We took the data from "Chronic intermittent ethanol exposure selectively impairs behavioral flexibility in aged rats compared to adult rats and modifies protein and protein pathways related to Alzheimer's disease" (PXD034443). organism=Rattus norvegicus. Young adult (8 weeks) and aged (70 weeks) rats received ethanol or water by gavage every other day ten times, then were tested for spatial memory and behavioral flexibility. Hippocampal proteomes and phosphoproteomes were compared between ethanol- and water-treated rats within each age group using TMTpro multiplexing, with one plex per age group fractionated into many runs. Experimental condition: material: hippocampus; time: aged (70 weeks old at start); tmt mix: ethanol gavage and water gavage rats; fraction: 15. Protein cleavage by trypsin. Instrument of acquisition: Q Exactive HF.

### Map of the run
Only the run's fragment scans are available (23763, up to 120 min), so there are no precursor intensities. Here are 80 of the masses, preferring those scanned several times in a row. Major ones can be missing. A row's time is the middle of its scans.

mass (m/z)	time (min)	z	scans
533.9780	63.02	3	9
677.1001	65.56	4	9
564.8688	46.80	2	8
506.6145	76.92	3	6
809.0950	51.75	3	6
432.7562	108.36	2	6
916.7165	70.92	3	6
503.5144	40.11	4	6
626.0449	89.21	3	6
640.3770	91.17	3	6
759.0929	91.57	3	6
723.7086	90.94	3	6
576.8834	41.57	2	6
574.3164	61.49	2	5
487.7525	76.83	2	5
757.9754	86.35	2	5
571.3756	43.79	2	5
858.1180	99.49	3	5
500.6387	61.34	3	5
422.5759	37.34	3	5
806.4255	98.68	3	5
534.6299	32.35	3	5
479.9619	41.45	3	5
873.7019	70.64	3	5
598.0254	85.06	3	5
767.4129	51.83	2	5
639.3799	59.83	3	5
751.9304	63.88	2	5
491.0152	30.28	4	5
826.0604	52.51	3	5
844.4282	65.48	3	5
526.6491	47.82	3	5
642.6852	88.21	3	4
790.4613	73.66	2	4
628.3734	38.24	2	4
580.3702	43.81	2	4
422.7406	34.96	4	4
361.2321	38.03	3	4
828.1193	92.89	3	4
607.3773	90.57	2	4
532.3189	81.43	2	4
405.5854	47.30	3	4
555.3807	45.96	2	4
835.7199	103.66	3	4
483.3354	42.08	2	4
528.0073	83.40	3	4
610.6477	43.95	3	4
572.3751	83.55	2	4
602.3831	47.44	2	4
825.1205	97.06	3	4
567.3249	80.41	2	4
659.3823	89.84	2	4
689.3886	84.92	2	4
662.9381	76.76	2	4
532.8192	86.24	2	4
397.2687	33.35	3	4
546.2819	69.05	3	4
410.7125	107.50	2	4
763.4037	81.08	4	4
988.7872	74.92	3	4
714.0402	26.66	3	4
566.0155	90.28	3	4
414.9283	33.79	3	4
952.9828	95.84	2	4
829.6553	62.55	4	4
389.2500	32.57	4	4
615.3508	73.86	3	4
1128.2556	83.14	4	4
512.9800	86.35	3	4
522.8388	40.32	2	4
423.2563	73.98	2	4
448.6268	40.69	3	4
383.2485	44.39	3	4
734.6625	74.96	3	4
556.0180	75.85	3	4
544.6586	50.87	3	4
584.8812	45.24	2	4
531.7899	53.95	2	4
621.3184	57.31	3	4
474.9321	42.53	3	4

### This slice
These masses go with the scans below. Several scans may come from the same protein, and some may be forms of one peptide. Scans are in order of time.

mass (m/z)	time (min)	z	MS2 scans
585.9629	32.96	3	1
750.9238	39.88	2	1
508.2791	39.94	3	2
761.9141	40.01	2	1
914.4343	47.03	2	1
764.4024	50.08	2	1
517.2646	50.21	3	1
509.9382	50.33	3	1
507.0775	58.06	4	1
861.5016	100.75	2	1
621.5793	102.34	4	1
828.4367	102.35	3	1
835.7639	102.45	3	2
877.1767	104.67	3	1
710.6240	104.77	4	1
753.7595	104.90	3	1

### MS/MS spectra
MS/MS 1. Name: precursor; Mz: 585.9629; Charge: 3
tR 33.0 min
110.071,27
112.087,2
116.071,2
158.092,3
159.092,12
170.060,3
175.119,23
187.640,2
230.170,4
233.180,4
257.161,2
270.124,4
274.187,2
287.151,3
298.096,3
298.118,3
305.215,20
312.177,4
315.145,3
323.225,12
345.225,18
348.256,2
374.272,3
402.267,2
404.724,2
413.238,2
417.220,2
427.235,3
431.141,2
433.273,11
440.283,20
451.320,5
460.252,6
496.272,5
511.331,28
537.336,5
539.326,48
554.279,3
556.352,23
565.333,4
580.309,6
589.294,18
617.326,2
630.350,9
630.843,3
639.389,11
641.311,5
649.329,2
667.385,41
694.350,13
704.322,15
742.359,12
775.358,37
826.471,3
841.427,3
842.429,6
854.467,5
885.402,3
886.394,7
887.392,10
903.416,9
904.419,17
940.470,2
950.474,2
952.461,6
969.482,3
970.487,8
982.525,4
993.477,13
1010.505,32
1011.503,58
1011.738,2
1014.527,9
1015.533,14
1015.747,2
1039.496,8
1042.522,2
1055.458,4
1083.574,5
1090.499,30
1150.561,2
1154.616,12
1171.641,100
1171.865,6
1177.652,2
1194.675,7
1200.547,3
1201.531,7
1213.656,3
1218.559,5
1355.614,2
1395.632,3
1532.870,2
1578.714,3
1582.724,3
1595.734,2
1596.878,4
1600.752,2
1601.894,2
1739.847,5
Peak identities:
y1: 175.119
y2: 274.187
y3: 345.225
y4: 460.252
y5: 589.294
y6: 704.322
y7: 775.358
y8: 903.416
b1: 402.267
b2: 539.326
b3: 667.385
b4++: 427.235
y1-NH3: 158.092
y2-NH3: 257.161
y8-H2O: 885.402
y8-NH3: 886.394
b7-NH3: 1150.561
a1: 374.272
a2: 511.331
a3: 639.389
int. ADED: 431.141
imm(H): 110.071
imm(R-NH3): 112.087
imm(W): 159.092
tag ion: 305.215
Best candidate: (tmtpro)-PHQWQADEDAVR (0.99)
From: Numb-like protein (Numbl, A1L1I3)

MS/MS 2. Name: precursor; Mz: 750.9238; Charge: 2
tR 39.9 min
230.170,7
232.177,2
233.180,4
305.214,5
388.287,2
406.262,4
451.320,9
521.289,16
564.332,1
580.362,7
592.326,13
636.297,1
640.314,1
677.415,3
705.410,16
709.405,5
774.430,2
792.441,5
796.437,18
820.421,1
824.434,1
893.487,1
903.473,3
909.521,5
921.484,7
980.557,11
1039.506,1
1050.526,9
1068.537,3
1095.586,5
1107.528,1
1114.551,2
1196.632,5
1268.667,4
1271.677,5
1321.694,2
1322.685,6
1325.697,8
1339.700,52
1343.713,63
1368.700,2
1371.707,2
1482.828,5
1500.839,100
Peak identities:
y1: 451.320
y2: 580.362
y3: 709.405
y4: 796.437
y5: 909.521
y6: 980.557
y7: 1095.586
b1: 406.262
b2: 521.289
b3: 592.326
b4: 705.410
b5: 792.441
b6: 921.484
b7: 1050.526
b5-H2O: 774.430
b6-H2O: 903.473
a3: 564.332
a4: 677.415
a6: 893.487
prec: 1500.839
tag ion: 305.214
Best candidate: (tmtpro)-TDAISEEK(tmtpro) (0.99)
From: small monomeric GTPase (Sar1a, A0A8I5ZTV6)

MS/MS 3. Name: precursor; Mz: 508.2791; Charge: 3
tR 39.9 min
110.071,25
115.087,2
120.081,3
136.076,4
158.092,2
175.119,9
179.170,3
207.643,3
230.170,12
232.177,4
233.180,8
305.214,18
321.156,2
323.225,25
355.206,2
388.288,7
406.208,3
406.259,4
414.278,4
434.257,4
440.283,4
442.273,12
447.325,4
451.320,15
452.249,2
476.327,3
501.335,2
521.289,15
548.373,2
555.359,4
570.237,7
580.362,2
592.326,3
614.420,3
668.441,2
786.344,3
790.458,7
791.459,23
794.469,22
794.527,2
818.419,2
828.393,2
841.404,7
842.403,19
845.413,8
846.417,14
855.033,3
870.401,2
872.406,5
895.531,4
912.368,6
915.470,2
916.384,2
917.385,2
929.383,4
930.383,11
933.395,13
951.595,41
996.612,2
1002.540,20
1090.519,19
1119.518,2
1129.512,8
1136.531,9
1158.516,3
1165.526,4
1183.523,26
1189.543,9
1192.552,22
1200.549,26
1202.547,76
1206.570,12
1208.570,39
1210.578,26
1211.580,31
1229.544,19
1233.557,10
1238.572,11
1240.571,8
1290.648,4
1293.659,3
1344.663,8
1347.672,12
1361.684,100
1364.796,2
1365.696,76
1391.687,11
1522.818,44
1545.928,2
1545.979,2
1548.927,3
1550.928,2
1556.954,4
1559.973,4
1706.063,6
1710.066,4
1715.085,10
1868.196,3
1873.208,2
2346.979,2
Peak identities:
y1: 451.320
y2: 580.362
y4: 818.419
y6: 1002.540
b1: 406.259
b2: 521.289
b3: 592.326
prec: 1522.818
tag ion: 305.214
Best candidate: (tmtpro)-TDAISEEK(tmtpro) and a sodium ion in place of a proton (+21.982 Da), position not fixed by the fragments (0.40)
From: small monomeric GTPase (Sar1a, A0A8I5ZTV6), if the peptide is right

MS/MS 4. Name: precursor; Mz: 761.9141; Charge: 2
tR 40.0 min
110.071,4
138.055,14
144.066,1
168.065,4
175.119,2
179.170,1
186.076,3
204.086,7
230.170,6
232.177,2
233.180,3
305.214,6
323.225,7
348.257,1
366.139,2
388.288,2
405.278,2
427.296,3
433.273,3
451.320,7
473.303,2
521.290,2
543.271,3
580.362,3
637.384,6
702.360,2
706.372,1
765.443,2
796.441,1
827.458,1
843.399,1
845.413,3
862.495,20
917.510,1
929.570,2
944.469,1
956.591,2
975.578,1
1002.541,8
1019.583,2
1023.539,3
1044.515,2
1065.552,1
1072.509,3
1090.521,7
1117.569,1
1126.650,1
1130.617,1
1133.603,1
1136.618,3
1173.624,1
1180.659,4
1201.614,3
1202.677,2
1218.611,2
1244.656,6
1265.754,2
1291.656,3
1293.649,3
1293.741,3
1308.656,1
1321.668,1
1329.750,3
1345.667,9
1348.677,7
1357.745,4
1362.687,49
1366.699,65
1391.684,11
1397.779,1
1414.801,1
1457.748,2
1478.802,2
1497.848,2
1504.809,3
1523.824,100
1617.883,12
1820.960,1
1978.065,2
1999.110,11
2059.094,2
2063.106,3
Peak identities:
y1: 451.320
y2: 580.362
y6: 1002.541
y7: 1117.569
b2: 521.290
b7: 1072.509
a7: 1044.515
tag ion: 305.214
Best candidate: (tmtpro)-TDAISEEK(tmtpro) with a sodium ion in place of a proton (+21.982 Da) (unlocalised) (0.35)
From: small monomeric GTPase (Sar1a, A0A8I5ZTV6), if the peptide is right

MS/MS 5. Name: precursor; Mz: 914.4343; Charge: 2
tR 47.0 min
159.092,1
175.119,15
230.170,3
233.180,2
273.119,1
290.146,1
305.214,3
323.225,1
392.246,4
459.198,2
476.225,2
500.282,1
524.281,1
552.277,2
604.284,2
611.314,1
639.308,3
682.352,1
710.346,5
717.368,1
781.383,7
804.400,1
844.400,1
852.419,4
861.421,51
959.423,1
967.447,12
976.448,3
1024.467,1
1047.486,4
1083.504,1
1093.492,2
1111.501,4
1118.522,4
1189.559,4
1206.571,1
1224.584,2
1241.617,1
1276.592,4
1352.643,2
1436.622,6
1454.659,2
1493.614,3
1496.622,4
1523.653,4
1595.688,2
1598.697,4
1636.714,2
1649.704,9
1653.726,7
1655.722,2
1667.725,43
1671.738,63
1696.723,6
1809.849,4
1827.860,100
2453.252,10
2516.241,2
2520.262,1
Peak identities:
y1: 175.119
y2: 290.146
y3: 476.225
y4: 604.284
y5: 717.368
y6: 804.400
y7: 861.421
y8: 976.448
y9: 1047.486
y10: 1118.522
y11: 1189.559
y12: 1276.592
y13: 1436.622
b1: 392.246
b2: 552.277
b3: 639.308
b4: 710.346
b5: 781.383
b6: 852.419
b7: 967.447
b8: 1024.467
b9: 1111.501
b10: 1224.584
b11: 1352.643
y2-NH3: 273.119
y3-NH3: 459.198
y7-NH3: 844.400
y8-NH3: 959.423
b9-H2O: 1093.492
b10-H2O: 1206.571
b13-NH3: 1636.714
a2: 524.281
a3: 611.314
a4: 682.352
a9: 1083.504
prec: 1827.860
imm(W): 159.092
tag ion: 305.214
Best candidate: (tmtpro)-SC(cam)SAAADGSLQWDR (0.99)
From: RUS family member 1 (Rusf1, Q499P8)

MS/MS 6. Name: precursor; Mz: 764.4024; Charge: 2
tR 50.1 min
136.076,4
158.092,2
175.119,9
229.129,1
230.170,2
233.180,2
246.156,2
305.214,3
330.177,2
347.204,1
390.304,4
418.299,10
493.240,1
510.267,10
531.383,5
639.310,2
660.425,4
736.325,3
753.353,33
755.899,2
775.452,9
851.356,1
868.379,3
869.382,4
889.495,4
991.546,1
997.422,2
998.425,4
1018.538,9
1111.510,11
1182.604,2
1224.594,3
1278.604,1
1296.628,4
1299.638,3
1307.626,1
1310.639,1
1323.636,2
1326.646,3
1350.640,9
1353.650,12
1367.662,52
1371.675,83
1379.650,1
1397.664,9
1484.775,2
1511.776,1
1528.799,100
Peak identities:
y1: 175.119
y2: 246.156
y3: 347.204
y4: 510.267
y5: 639.310
y6: 753.353
y7: 868.379
y8: 997.422
b1: 418.299
b2: 531.383
b3: 660.425
b4: 775.452
b5: 889.495
b6: 1018.538
y1-NH3: 158.092
y2-NH3: 229.129
y3-NH3: 330.177
y4-NH3: 493.240
y6-NH3: 736.325
y7-NH3: 851.356
a1: 390.304
imm(Y): 136.076
tag ion: 305.214
Best candidate: (tmtpro)-LIEDNEYTAR (0.90); alternatively (tmtpro)-IIEDNEYTAR (0.05)
The I/L forms fit the peaks equally well.
From: Proto-oncogene tyrosine-protein kinase Src (Src, Q9WUD9) (or a close relative)

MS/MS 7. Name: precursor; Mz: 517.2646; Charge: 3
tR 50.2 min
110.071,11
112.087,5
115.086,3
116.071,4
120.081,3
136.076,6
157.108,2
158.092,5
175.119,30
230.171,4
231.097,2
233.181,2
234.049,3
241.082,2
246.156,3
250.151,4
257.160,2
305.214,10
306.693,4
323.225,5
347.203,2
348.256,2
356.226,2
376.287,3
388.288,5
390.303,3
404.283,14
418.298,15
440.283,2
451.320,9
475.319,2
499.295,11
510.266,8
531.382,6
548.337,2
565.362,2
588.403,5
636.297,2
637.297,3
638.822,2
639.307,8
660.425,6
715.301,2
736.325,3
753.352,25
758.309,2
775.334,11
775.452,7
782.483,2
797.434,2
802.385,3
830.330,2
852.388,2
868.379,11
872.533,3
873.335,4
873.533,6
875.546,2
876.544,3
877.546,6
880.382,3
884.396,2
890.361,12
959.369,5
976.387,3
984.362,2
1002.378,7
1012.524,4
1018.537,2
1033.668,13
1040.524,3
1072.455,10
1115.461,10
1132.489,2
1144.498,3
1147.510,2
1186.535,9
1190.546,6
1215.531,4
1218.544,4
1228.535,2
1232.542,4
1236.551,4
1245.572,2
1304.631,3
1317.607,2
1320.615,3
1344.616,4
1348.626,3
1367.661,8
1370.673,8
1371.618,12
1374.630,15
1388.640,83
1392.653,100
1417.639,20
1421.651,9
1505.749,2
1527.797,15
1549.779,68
Against scan 6, this peptide measures about 21.98 Da heavier. Shared peaks include that scan's b2, b3, y1, y2, y3, y4, y5 and y6. Moved by the same mass: scan 6's b4 to 797.434, b6 to 1040.524, y7 to 890.361.
Peak identities:
y1: 175.119
y2: 246.156
y3: 347.203
y4: 510.266
y5: 639.307
y6: 753.352
y7: 890.361
y9: 1132.489
b1: 418.298
b2: 531.382
b3: 660.425
b4: 797.434
b6: 1040.524
b8: 1304.631
y1-H2O: 157.108
y1-NH3: 158.092
y6-NH3: 736.325
y7-NH3: 873.335
y8-NH3: 1002.378
y9-NH3: 1115.461
a1: 390.303
a6: 1012.524
prec: 1549.779
imm(R-NH3): 112.087
imm(Y): 136.076
tag ion: 305.214
Best candidate: (tmtpro)-LIEDNEYTAR and a sodium ion in place of a proton (+21.982 Da), position not fixed by the fragments (0.85)
From: Proto-oncogene tyrosine-protein kinase Src (Src, Q9WUD9) (or a close relative)

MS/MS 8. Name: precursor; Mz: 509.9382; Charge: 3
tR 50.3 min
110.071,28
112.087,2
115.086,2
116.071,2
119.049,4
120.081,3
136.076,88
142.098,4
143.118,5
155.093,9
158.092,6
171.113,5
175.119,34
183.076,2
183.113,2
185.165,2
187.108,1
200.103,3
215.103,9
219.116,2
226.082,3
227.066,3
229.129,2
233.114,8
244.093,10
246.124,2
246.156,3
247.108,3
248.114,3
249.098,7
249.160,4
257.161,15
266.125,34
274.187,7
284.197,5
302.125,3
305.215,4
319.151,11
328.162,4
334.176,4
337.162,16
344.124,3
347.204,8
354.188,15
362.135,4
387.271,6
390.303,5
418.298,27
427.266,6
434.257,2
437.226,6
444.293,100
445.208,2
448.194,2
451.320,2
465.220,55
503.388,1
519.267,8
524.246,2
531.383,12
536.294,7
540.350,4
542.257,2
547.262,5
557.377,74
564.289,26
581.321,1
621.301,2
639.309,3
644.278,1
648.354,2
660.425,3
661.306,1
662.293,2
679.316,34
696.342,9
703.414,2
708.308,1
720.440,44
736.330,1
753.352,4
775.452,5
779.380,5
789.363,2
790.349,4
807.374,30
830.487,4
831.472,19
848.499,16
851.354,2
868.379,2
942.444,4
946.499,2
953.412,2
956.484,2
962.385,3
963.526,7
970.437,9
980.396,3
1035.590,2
The same neutral mass as scan 6, in a different charge state and at about the same time. Shared peaks include that scan's b3, b4, y1, y2, y3, y5, y6 and y7.
Peak identities:
y1: 175.119
y2: 246.156
y3: 347.204
y5: 639.309
y6: 753.352
y7: 868.379
b1: 418.298
b2: 531.383
b3: 660.425
b4: 775.452
y1-NH3: 158.092
y2-NH3: 229.129
y5-H2O: 621.301
y6-NH3: 736.330
y7-NH3: 851.354
y8-NH3: 980.396
a1: 390.303
a2: 503.388
imm(R-NH3): 112.087
imm(Y): 136.076
tag ion: 305.215
Best candidate: (tmtpro)-LIEDNEYTAR (0.90); alternatively (tmtpro)-IIEDNEYTAR (0.05)
The I/L forms fit the peaks equally well.
From: Proto-oncogene tyrosine-protein kinase Src (Src, Q9WUD9) (or a close relative)

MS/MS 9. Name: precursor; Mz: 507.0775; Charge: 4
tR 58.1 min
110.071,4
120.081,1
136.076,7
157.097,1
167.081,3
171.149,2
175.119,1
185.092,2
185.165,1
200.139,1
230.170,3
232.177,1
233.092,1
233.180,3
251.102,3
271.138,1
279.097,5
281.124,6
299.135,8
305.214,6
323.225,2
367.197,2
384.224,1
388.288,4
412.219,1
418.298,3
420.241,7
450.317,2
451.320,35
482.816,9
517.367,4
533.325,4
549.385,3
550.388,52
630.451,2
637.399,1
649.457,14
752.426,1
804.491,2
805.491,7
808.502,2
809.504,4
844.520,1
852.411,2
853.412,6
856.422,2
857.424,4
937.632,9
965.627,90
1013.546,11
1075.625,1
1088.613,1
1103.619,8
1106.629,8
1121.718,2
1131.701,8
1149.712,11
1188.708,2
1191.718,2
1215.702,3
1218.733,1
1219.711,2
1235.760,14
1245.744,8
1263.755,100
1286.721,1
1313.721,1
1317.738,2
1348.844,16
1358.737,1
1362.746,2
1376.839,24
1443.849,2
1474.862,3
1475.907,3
Peak identities:
y1: 451.320
y2: 550.388
y3: 649.457
b1: 420.241
b2: 533.325
b3: 965.627
b5: 1149.712
b6: 1263.755
b7: 1376.839
b8: 1475.907
b5-H2O: 1131.701
b6-H2O: 1245.744
a3: 937.632
a5: 1121.718
a6: 1235.760
a7: 1348.844
int. PS-CO: 157.097
int. PS-H2O: 167.081
int. PS: 185.092
int. PSN-H2O: 281.124
int. PSN: 299.135
int. PSNI: 412.219
tag ion: 305.214
Best candidate: (tmtpro)-DLK(tmtpro)PSNIVVK(tmtpro) (0.99)
From: Mitogen-activated protein kinase 9 (Mapk9, P49186) (or a close relative)

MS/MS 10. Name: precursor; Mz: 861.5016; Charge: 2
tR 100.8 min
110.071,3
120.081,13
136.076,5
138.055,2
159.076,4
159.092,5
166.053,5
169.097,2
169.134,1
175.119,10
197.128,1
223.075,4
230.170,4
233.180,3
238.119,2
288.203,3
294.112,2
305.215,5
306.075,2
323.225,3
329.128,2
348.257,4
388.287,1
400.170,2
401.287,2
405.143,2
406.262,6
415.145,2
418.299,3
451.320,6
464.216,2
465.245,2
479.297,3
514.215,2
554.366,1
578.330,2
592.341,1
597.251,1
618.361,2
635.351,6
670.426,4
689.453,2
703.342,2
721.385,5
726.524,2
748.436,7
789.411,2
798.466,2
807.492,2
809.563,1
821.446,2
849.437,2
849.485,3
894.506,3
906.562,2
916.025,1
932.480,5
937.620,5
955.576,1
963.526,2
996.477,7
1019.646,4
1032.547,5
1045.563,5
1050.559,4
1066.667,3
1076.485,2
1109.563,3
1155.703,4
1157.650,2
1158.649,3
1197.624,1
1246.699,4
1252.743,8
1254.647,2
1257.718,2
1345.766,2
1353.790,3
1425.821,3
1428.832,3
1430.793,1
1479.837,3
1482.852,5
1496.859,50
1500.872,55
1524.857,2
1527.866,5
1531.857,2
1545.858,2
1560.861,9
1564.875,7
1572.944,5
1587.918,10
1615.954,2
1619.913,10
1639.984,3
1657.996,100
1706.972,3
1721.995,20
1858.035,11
Peak identities:
y1: 175.119
y2: 288.203
y3: 401.287
y6: 726.524
b1: 406.262
b2: 592.341
b3: 721.385
b4: 849.437
b5: 996.477
b6: 1109.563
y7-CH4SO: 809.563
y8-CH4SO: 937.620
y9-CH4SO: 1066.667
y10-CH4SO: 1252.743
b5-CH4SO: 932.480
b6-CH4SO: 1045.563
b7-CH4SO: 1158.649
b8-CH4SO: 1257.718
a4: 821.446
prec: 1721.995
imm(W): 159.092
tag ion: 305.215
Best candidate: (tmtpro)-TWEQM(ox)LLVLLR (0.90)
From: Ral GTPase-activating protein subunit alpha-1 (Ralgapa1, O55007)

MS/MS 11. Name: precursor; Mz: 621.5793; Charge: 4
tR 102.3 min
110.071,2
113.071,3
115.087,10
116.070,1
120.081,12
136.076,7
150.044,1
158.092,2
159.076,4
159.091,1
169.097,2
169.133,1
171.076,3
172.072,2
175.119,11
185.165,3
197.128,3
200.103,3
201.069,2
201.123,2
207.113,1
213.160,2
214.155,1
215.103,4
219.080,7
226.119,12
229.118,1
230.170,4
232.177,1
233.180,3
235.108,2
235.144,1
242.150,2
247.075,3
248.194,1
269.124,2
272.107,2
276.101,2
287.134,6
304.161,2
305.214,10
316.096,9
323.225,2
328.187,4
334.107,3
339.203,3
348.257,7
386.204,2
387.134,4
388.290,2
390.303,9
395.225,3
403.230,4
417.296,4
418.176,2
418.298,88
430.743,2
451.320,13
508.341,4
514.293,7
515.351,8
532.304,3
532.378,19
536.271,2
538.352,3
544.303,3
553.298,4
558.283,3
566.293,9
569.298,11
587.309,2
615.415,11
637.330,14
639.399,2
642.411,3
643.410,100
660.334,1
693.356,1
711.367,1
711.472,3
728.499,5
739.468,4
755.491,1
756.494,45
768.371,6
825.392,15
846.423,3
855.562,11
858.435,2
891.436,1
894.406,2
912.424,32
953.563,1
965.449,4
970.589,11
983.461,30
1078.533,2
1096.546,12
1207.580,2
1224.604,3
Peak identities:
y1: 175.119
y2: 304.161
y3: 403.230
y4: 566.293
y5: 637.330
y6: 768.371
y7: 825.392
y8: 912.424
y9: 983.461
y10: 1096.546
y11: 1224.604
b1: 418.298
b2: 515.351
b3: 643.410
b4: 756.494
b5: 855.562
b6: 970.589
y1-NH3: 158.092
y2-NH3: 287.134
y3-NH3: 386.204
y8-H2O: 894.406
y9-H2O: 965.449
y10-H2O: 1078.533
y11-NH3: 1207.580
b4-NH3: 739.468
b6-NH3: 953.563
a1: 390.303
a3: 615.415
a4: 728.499
int. SA: 159.076
int. LV-CO: 185.165
int. AQ: 200.103
int. MS-H2O: 201.069
int. VE-CO: 201.123
int. AY-CO: 207.113
int. LV: 213.160
int. QL-CO: 214.155
int. VD: 215.103
int. MS: 219.080
int. PQ: 226.119
int. VE: 229.118
int. AY: 235.108
int. QL: 242.150
int. DM: 247.075
int. SGM: 276.101
int. DMS-H2O: 316.096
int. LVD: 328.187
int. DMS: 334.107
int. PQL: 339.203
int. MSAQ: 418.176
int. PQLVD: 553.298
imm(Y): 136.076
tag ion: 305.214
Best candidate: (tmtpro)-LPQLVDMSAQIASGMAYVER (0.99)
From: Proto-oncogene tyrosine-protein kinase Src (Src, Q9WUD9)

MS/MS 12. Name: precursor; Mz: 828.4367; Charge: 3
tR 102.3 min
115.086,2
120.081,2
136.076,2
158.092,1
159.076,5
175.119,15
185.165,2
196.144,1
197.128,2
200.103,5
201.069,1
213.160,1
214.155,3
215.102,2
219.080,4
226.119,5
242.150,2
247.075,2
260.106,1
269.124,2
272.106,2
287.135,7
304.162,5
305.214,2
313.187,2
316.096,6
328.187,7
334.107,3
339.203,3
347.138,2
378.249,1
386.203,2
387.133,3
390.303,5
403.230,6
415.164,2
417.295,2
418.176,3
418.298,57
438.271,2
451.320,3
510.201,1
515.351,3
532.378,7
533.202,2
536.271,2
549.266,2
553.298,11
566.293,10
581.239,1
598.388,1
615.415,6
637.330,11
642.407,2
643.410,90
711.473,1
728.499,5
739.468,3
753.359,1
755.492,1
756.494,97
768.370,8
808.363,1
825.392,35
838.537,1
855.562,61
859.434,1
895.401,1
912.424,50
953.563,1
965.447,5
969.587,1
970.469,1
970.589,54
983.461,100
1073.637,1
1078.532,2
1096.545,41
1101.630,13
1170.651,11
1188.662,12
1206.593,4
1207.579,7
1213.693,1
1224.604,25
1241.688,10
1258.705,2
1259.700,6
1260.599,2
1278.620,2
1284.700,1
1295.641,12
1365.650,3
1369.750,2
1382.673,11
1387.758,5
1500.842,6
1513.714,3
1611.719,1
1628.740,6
The same neutral mass as scan 11, in a different charge state and at about the same time. The peaks in common include that scan's y4, y5, y6, y7, y8, y9, y10 and y11.
Peak identities:
y1: 175.119
y2: 304.162
y3: 403.230
y4: 566.293
y5: 637.330
y6: 768.370
y7: 825.392
y8: 912.424
y9: 983.461
y10: 1096.545
y11: 1224.604
y12: 1295.641
y13: 1382.673
y14: 1513.714
y15: 1628.740
b1: 418.298
b2: 515.351
b3: 643.410
b4: 756.494
b5: 855.562
b6: 970.589
b7: 1101.630
b8: 1188.662
b9: 1259.700
b10: 1387.758
b11: 1500.842
y1-NH3: 158.092
y2-NH3: 287.135
y3-NH3: 386.203
y4-NH3: 549.266
y7-NH3: 808.363
y8-NH3: 895.401
y9-H2O: 965.447
y10-H2O: 1078.532
y11-H2O: 1206.593
y11-NH3: 1207.579
y12-NH3: 1278.620
y13-NH3: 1365.650
y15-NH3: 1611.719
b4-NH3: 739.468
b5-NH3: 838.537
b6-NH3: 953.563
b8-H2O: 1170.651
b9-H2O: 1241.688
b10-H2O: 1369.750
a1: 390.303
a3: 615.415
a4: 728.499
a7: 1073.637
int. SA: 159.076
int. LV-CO: 185.165
int. AQ: 200.103
int. MS-H2O: 201.069
int. LV: 213.160
int. QL-CO: 214.155
int. VD: 215.102
int. MS: 219.080
int. PQ: 226.119
int. QL: 242.150
int. DM: 247.075
int. GMA: 260.106
int. AQI: 313.187
int. DMS-H2O: 316.096
int. LVD: 328.187
int. DMS: 334.107
int. PQL: 339.203
int. ASGM: 347.138
int. MSAQ: 418.176
int. PQLV: 438.271
int. PQLVD: 553.298
imm(Y): 136.076
tag ion: 305.214
Best candidate: (tmtpro)-LPQLVDMSAQIASGMAYVER (0.99)
From: Proto-oncogene tyrosine-protein kinase Src (Src, Q9WUD9)

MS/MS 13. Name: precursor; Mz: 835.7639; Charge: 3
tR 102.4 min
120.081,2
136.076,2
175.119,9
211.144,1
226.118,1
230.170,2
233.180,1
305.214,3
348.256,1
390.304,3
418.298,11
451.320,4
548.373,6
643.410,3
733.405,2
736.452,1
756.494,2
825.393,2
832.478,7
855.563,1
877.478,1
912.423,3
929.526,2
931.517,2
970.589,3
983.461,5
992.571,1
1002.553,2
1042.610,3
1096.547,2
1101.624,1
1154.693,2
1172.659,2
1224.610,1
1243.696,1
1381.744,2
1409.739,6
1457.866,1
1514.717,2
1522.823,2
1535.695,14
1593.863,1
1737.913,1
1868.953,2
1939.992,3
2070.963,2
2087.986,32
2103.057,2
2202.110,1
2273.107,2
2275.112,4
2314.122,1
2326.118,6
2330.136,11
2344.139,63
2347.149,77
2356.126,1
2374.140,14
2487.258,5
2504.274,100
Peak identities: none
Best candidate: none found

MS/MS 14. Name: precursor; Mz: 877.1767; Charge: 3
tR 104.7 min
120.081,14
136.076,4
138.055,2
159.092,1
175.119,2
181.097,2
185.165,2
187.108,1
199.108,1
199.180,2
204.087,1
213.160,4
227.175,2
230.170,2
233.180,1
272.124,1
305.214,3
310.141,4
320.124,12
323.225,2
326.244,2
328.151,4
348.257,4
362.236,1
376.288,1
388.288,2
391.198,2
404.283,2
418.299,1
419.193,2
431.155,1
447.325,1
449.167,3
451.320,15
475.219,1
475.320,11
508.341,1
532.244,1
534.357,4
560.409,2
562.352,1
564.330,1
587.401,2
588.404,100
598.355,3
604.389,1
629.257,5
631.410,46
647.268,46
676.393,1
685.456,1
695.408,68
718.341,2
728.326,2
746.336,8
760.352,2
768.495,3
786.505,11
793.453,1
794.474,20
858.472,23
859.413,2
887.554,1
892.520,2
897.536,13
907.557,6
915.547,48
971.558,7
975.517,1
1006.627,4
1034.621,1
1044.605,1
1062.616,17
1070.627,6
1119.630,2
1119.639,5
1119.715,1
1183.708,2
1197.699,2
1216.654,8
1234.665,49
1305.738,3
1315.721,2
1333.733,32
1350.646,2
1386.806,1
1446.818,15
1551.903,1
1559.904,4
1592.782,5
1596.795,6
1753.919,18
Peak identities:
y1: 451.320
y2: 598.355
y3: 695.408
y4: 858.472
y5: 971.558
y6: 1070.627
y7: 1183.708
b1: 362.236
b2: 475.320
b3: 588.404
b4: 685.456
b5: 786.505
b6: 915.547
b7: 1062.616
b8: 1119.639
b9: 1234.665
b10: 1333.733
b11: 1446.818
b12: 1559.904
y2-CH4SO: 534.357
y3-CH4SO: 631.410
y4-CH4SO: 794.474
y5-CH4SO: 907.557
y6-CH4SO: 1006.627
y7-CH4SO: 1119.715
b5-H2O: 768.495
b6-H2O: 897.536
b7-H2O: 1044.605
b9-H2O: 1216.654
b10-H2O: 1315.721
a2: 447.325
a3: 560.409
a6: 887.554
a7: 1034.621
a10: 1305.738
int. PT-H2O: 181.097
int. VL-CO: 185.165
int. PT: 199.108
int. II-CO: 199.180
int. VL: 213.160
int. II: 227.175
int. GDV: 272.124
int. PTE-H2O: 310.141
int. FGD: 320.124
int. VLI: 326.244
int. PTE: 328.151
int. FGDV: 419.193
int. EFGD: 449.167
int. PTEF: 475.219
int. PTEFG: 532.244
int. PTEFGD: 647.268
imm(F): 120.081
imm(Y): 136.076
tag ion: 305.214
Best candidate: (tmtpro)-GIIPTEFGDVLIVIYPM(ox)K(tmtpro) (0.99)
From: Ral GTPase-activating protein subunit alpha-1 (Ralgapa1, O55007)

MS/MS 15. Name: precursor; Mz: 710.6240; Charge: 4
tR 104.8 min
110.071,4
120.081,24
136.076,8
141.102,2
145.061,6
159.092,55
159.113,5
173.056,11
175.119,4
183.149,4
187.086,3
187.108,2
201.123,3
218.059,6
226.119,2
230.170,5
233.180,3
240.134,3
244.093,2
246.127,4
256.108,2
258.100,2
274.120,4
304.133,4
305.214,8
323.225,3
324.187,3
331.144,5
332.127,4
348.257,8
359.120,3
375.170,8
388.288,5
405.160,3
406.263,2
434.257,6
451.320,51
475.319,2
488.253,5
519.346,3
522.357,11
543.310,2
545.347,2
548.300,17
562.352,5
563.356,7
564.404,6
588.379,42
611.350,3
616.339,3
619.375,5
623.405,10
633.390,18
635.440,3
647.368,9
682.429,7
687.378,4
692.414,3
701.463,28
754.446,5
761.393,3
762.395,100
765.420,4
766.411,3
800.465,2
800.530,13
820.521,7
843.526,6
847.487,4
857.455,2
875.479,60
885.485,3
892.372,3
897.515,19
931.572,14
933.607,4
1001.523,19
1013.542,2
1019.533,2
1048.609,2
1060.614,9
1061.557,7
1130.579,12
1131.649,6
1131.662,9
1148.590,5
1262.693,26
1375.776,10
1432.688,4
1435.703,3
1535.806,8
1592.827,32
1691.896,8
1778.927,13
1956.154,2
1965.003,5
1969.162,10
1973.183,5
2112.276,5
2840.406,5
Peak identities:
y1: 451.320
y2: 588.379
y3: 701.463
y4: 800.530
y5: 931.572
y6: 1060.614
y7: 1131.649
y8: 1262.693
y9: 1375.776
y10: 1535.806
y11: 1592.827
y12: 1691.896
y13: 1778.927
y14: 1965.003
b1: 434.257
b2: 548.300
b3: 647.368
b4: 762.395
b5: 875.479
b6: 1061.557
b7: 1148.590
b7-H2O: 1130.579
a1: 406.263
a3: 619.375
a5: 847.487
int. SV-CO: 159.113
int. SV: 187.108
int. GC(cam): 218.059
int. WS-H2O: 256.108
int. WS: 274.120
int. GC(cam)I: 331.144
int. MAE: 332.127
int. C(cam)IM: 405.160
imm(H): 110.071
imm(W): 159.092
tag ion: 305.214
Best candidate: (tmtpro)-ENVDIWSVGC(cam)IMAEMVLHK(tmtpro) (0.99)
From: a variant or close relative of Mitogen-activated protein kinase 9 (Mapk9, P49186)
Likely also present: (tmtpro)-TLNPIFNETFQFSVPLAELAQR, charge 4, m/z 710.64; its peaks: y1 175.119, b2 519.346, y5 616.339, b3 633.390, y6 687.378, y7 800.465, b5 843.526, y8 897.515

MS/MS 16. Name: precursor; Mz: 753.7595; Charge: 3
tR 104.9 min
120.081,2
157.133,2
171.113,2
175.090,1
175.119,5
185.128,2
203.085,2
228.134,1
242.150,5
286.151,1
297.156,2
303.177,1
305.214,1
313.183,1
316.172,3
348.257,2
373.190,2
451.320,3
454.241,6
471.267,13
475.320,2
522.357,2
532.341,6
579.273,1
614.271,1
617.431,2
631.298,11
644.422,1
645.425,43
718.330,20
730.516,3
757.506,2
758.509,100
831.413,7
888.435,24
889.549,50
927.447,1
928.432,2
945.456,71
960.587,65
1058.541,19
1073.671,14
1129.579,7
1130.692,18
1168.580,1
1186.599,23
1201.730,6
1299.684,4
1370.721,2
Peak identities:
y1: 175.119
y2: 303.177
y4: 471.267
y5: 631.298
y6: 718.330
y7: 831.413
y8: 888.435
y9: 945.456
y10: 1058.541
y11: 1129.579
y12: 1186.599
y13: 1299.684
y14: 1370.721
b2: 475.320
b3: 532.341
b4: 645.425
b5: 758.509
b6: 889.549
b7: 960.587
b8: 1073.671
b9: 1130.692
b10: 1201.730
y2-NH3: 286.151
y4-NH3: 454.241
y5-NH3: 614.271
y9-H2O: 927.447
y9-NH3: 928.432
y12-H2O: 1168.580
a4: 617.431
a5: 730.516
int. AL-CO: 157.133
int. LG: 171.113
int. MA-CO: 175.090
int. AL: 185.128
int. MA: 203.085
int. LGG: 228.134
int. ALG: 242.150
int. PAQ: 297.156
int. IMA: 316.172
int. MALG: 373.190
tag ion: 305.214
Best candidate: (tmtpro)-GLGLIMALGALGGLSC(cam)PAQR (0.99)
From: Solute carrier family 22 member 17 (Slc22a17, Q9P290)

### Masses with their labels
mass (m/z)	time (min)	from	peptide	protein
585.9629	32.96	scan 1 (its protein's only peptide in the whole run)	(tmtpro)-PHQWQADEDAVR	Numbl (rests on one peptide)
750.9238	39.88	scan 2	(tmtpro)-TDAISEEK(tmtpro)	Sar1a
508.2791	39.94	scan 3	(tmtpro)-TDAISEEK(tmtpro), carrying a sodium ion in place of a proton (+21.982 Da) at an undetermined site (only a guess)	Sar1a, if the peptide is right
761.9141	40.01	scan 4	(tmtpro)-TDAISEEK(tmtpro) with a sodium ion in place of a proton (+21.982 Da); the site is not settled (only a guess)	Sar1a, if the peptide is right
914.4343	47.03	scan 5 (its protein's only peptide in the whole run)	(tmtpro)-SC(cam)SAAADGSLQWDR	Rusf1 (rests on one peptide)
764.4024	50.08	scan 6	(tmtpro)-LIEDNEYTAR	Src (or a close relative)
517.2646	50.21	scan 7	(tmtpro)-LIEDNEYTAR with a sodium ion in place of a proton (+21.982 Da) (unlocalised)	Src (or a close relative)
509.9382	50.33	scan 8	(tmtpro)-LIEDNEYTAR	Src (or a close relative)
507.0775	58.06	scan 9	(tmtpro)-DLK(tmtpro)PSNIVVK(tmtpro)	Mapk9 (or a close relative)
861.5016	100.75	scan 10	(tmtpro)-TWEQM(ox)LLVLLR	Ralgapa1
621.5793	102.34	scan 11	(tmtpro)-LPQLVDMSAQIASGMAYVER	Src
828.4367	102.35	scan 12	(tmtpro)-LPQLVDMSAQIASGMAYVER	Src
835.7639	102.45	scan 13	unknown	-
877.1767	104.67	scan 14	(tmtpro)-GIIPTEFGDVLIVIYPM(ox)K(tmtpro)	Ralgapa1
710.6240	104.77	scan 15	(tmtpro)-ENVDIWSVGC(cam)IMAEMVLHK(tmtpro)	a variant or close relative of Mapk9
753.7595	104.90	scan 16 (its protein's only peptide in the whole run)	(tmtpro)-GLGLIMALGALGGLSC(cam)PAQR	Slc22a17 (rests on one peptide)

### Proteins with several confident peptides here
- Scans 6, 7, 8, 11 and 12: 2 peptides of Proto-oncogene tyrosine-protein kinase Src (Src, Q9WUD9). These scans cover residues 363-382 and 413-422 of its 536 residues. 1 of the peptides could also come from a close relative.
- Scans 9 and 15: 2 peptides of Mitogen-activated protein kinase 9 (Mapk9, P49186) or of its close relatives.
- Scans 10 and 14: 2 peptides of Ral GTPase-activating protein subunit alpha-1 (Ralgapa1, O55007). These scans cover residues 577-587 and 1919-1936 of its 2035 residues.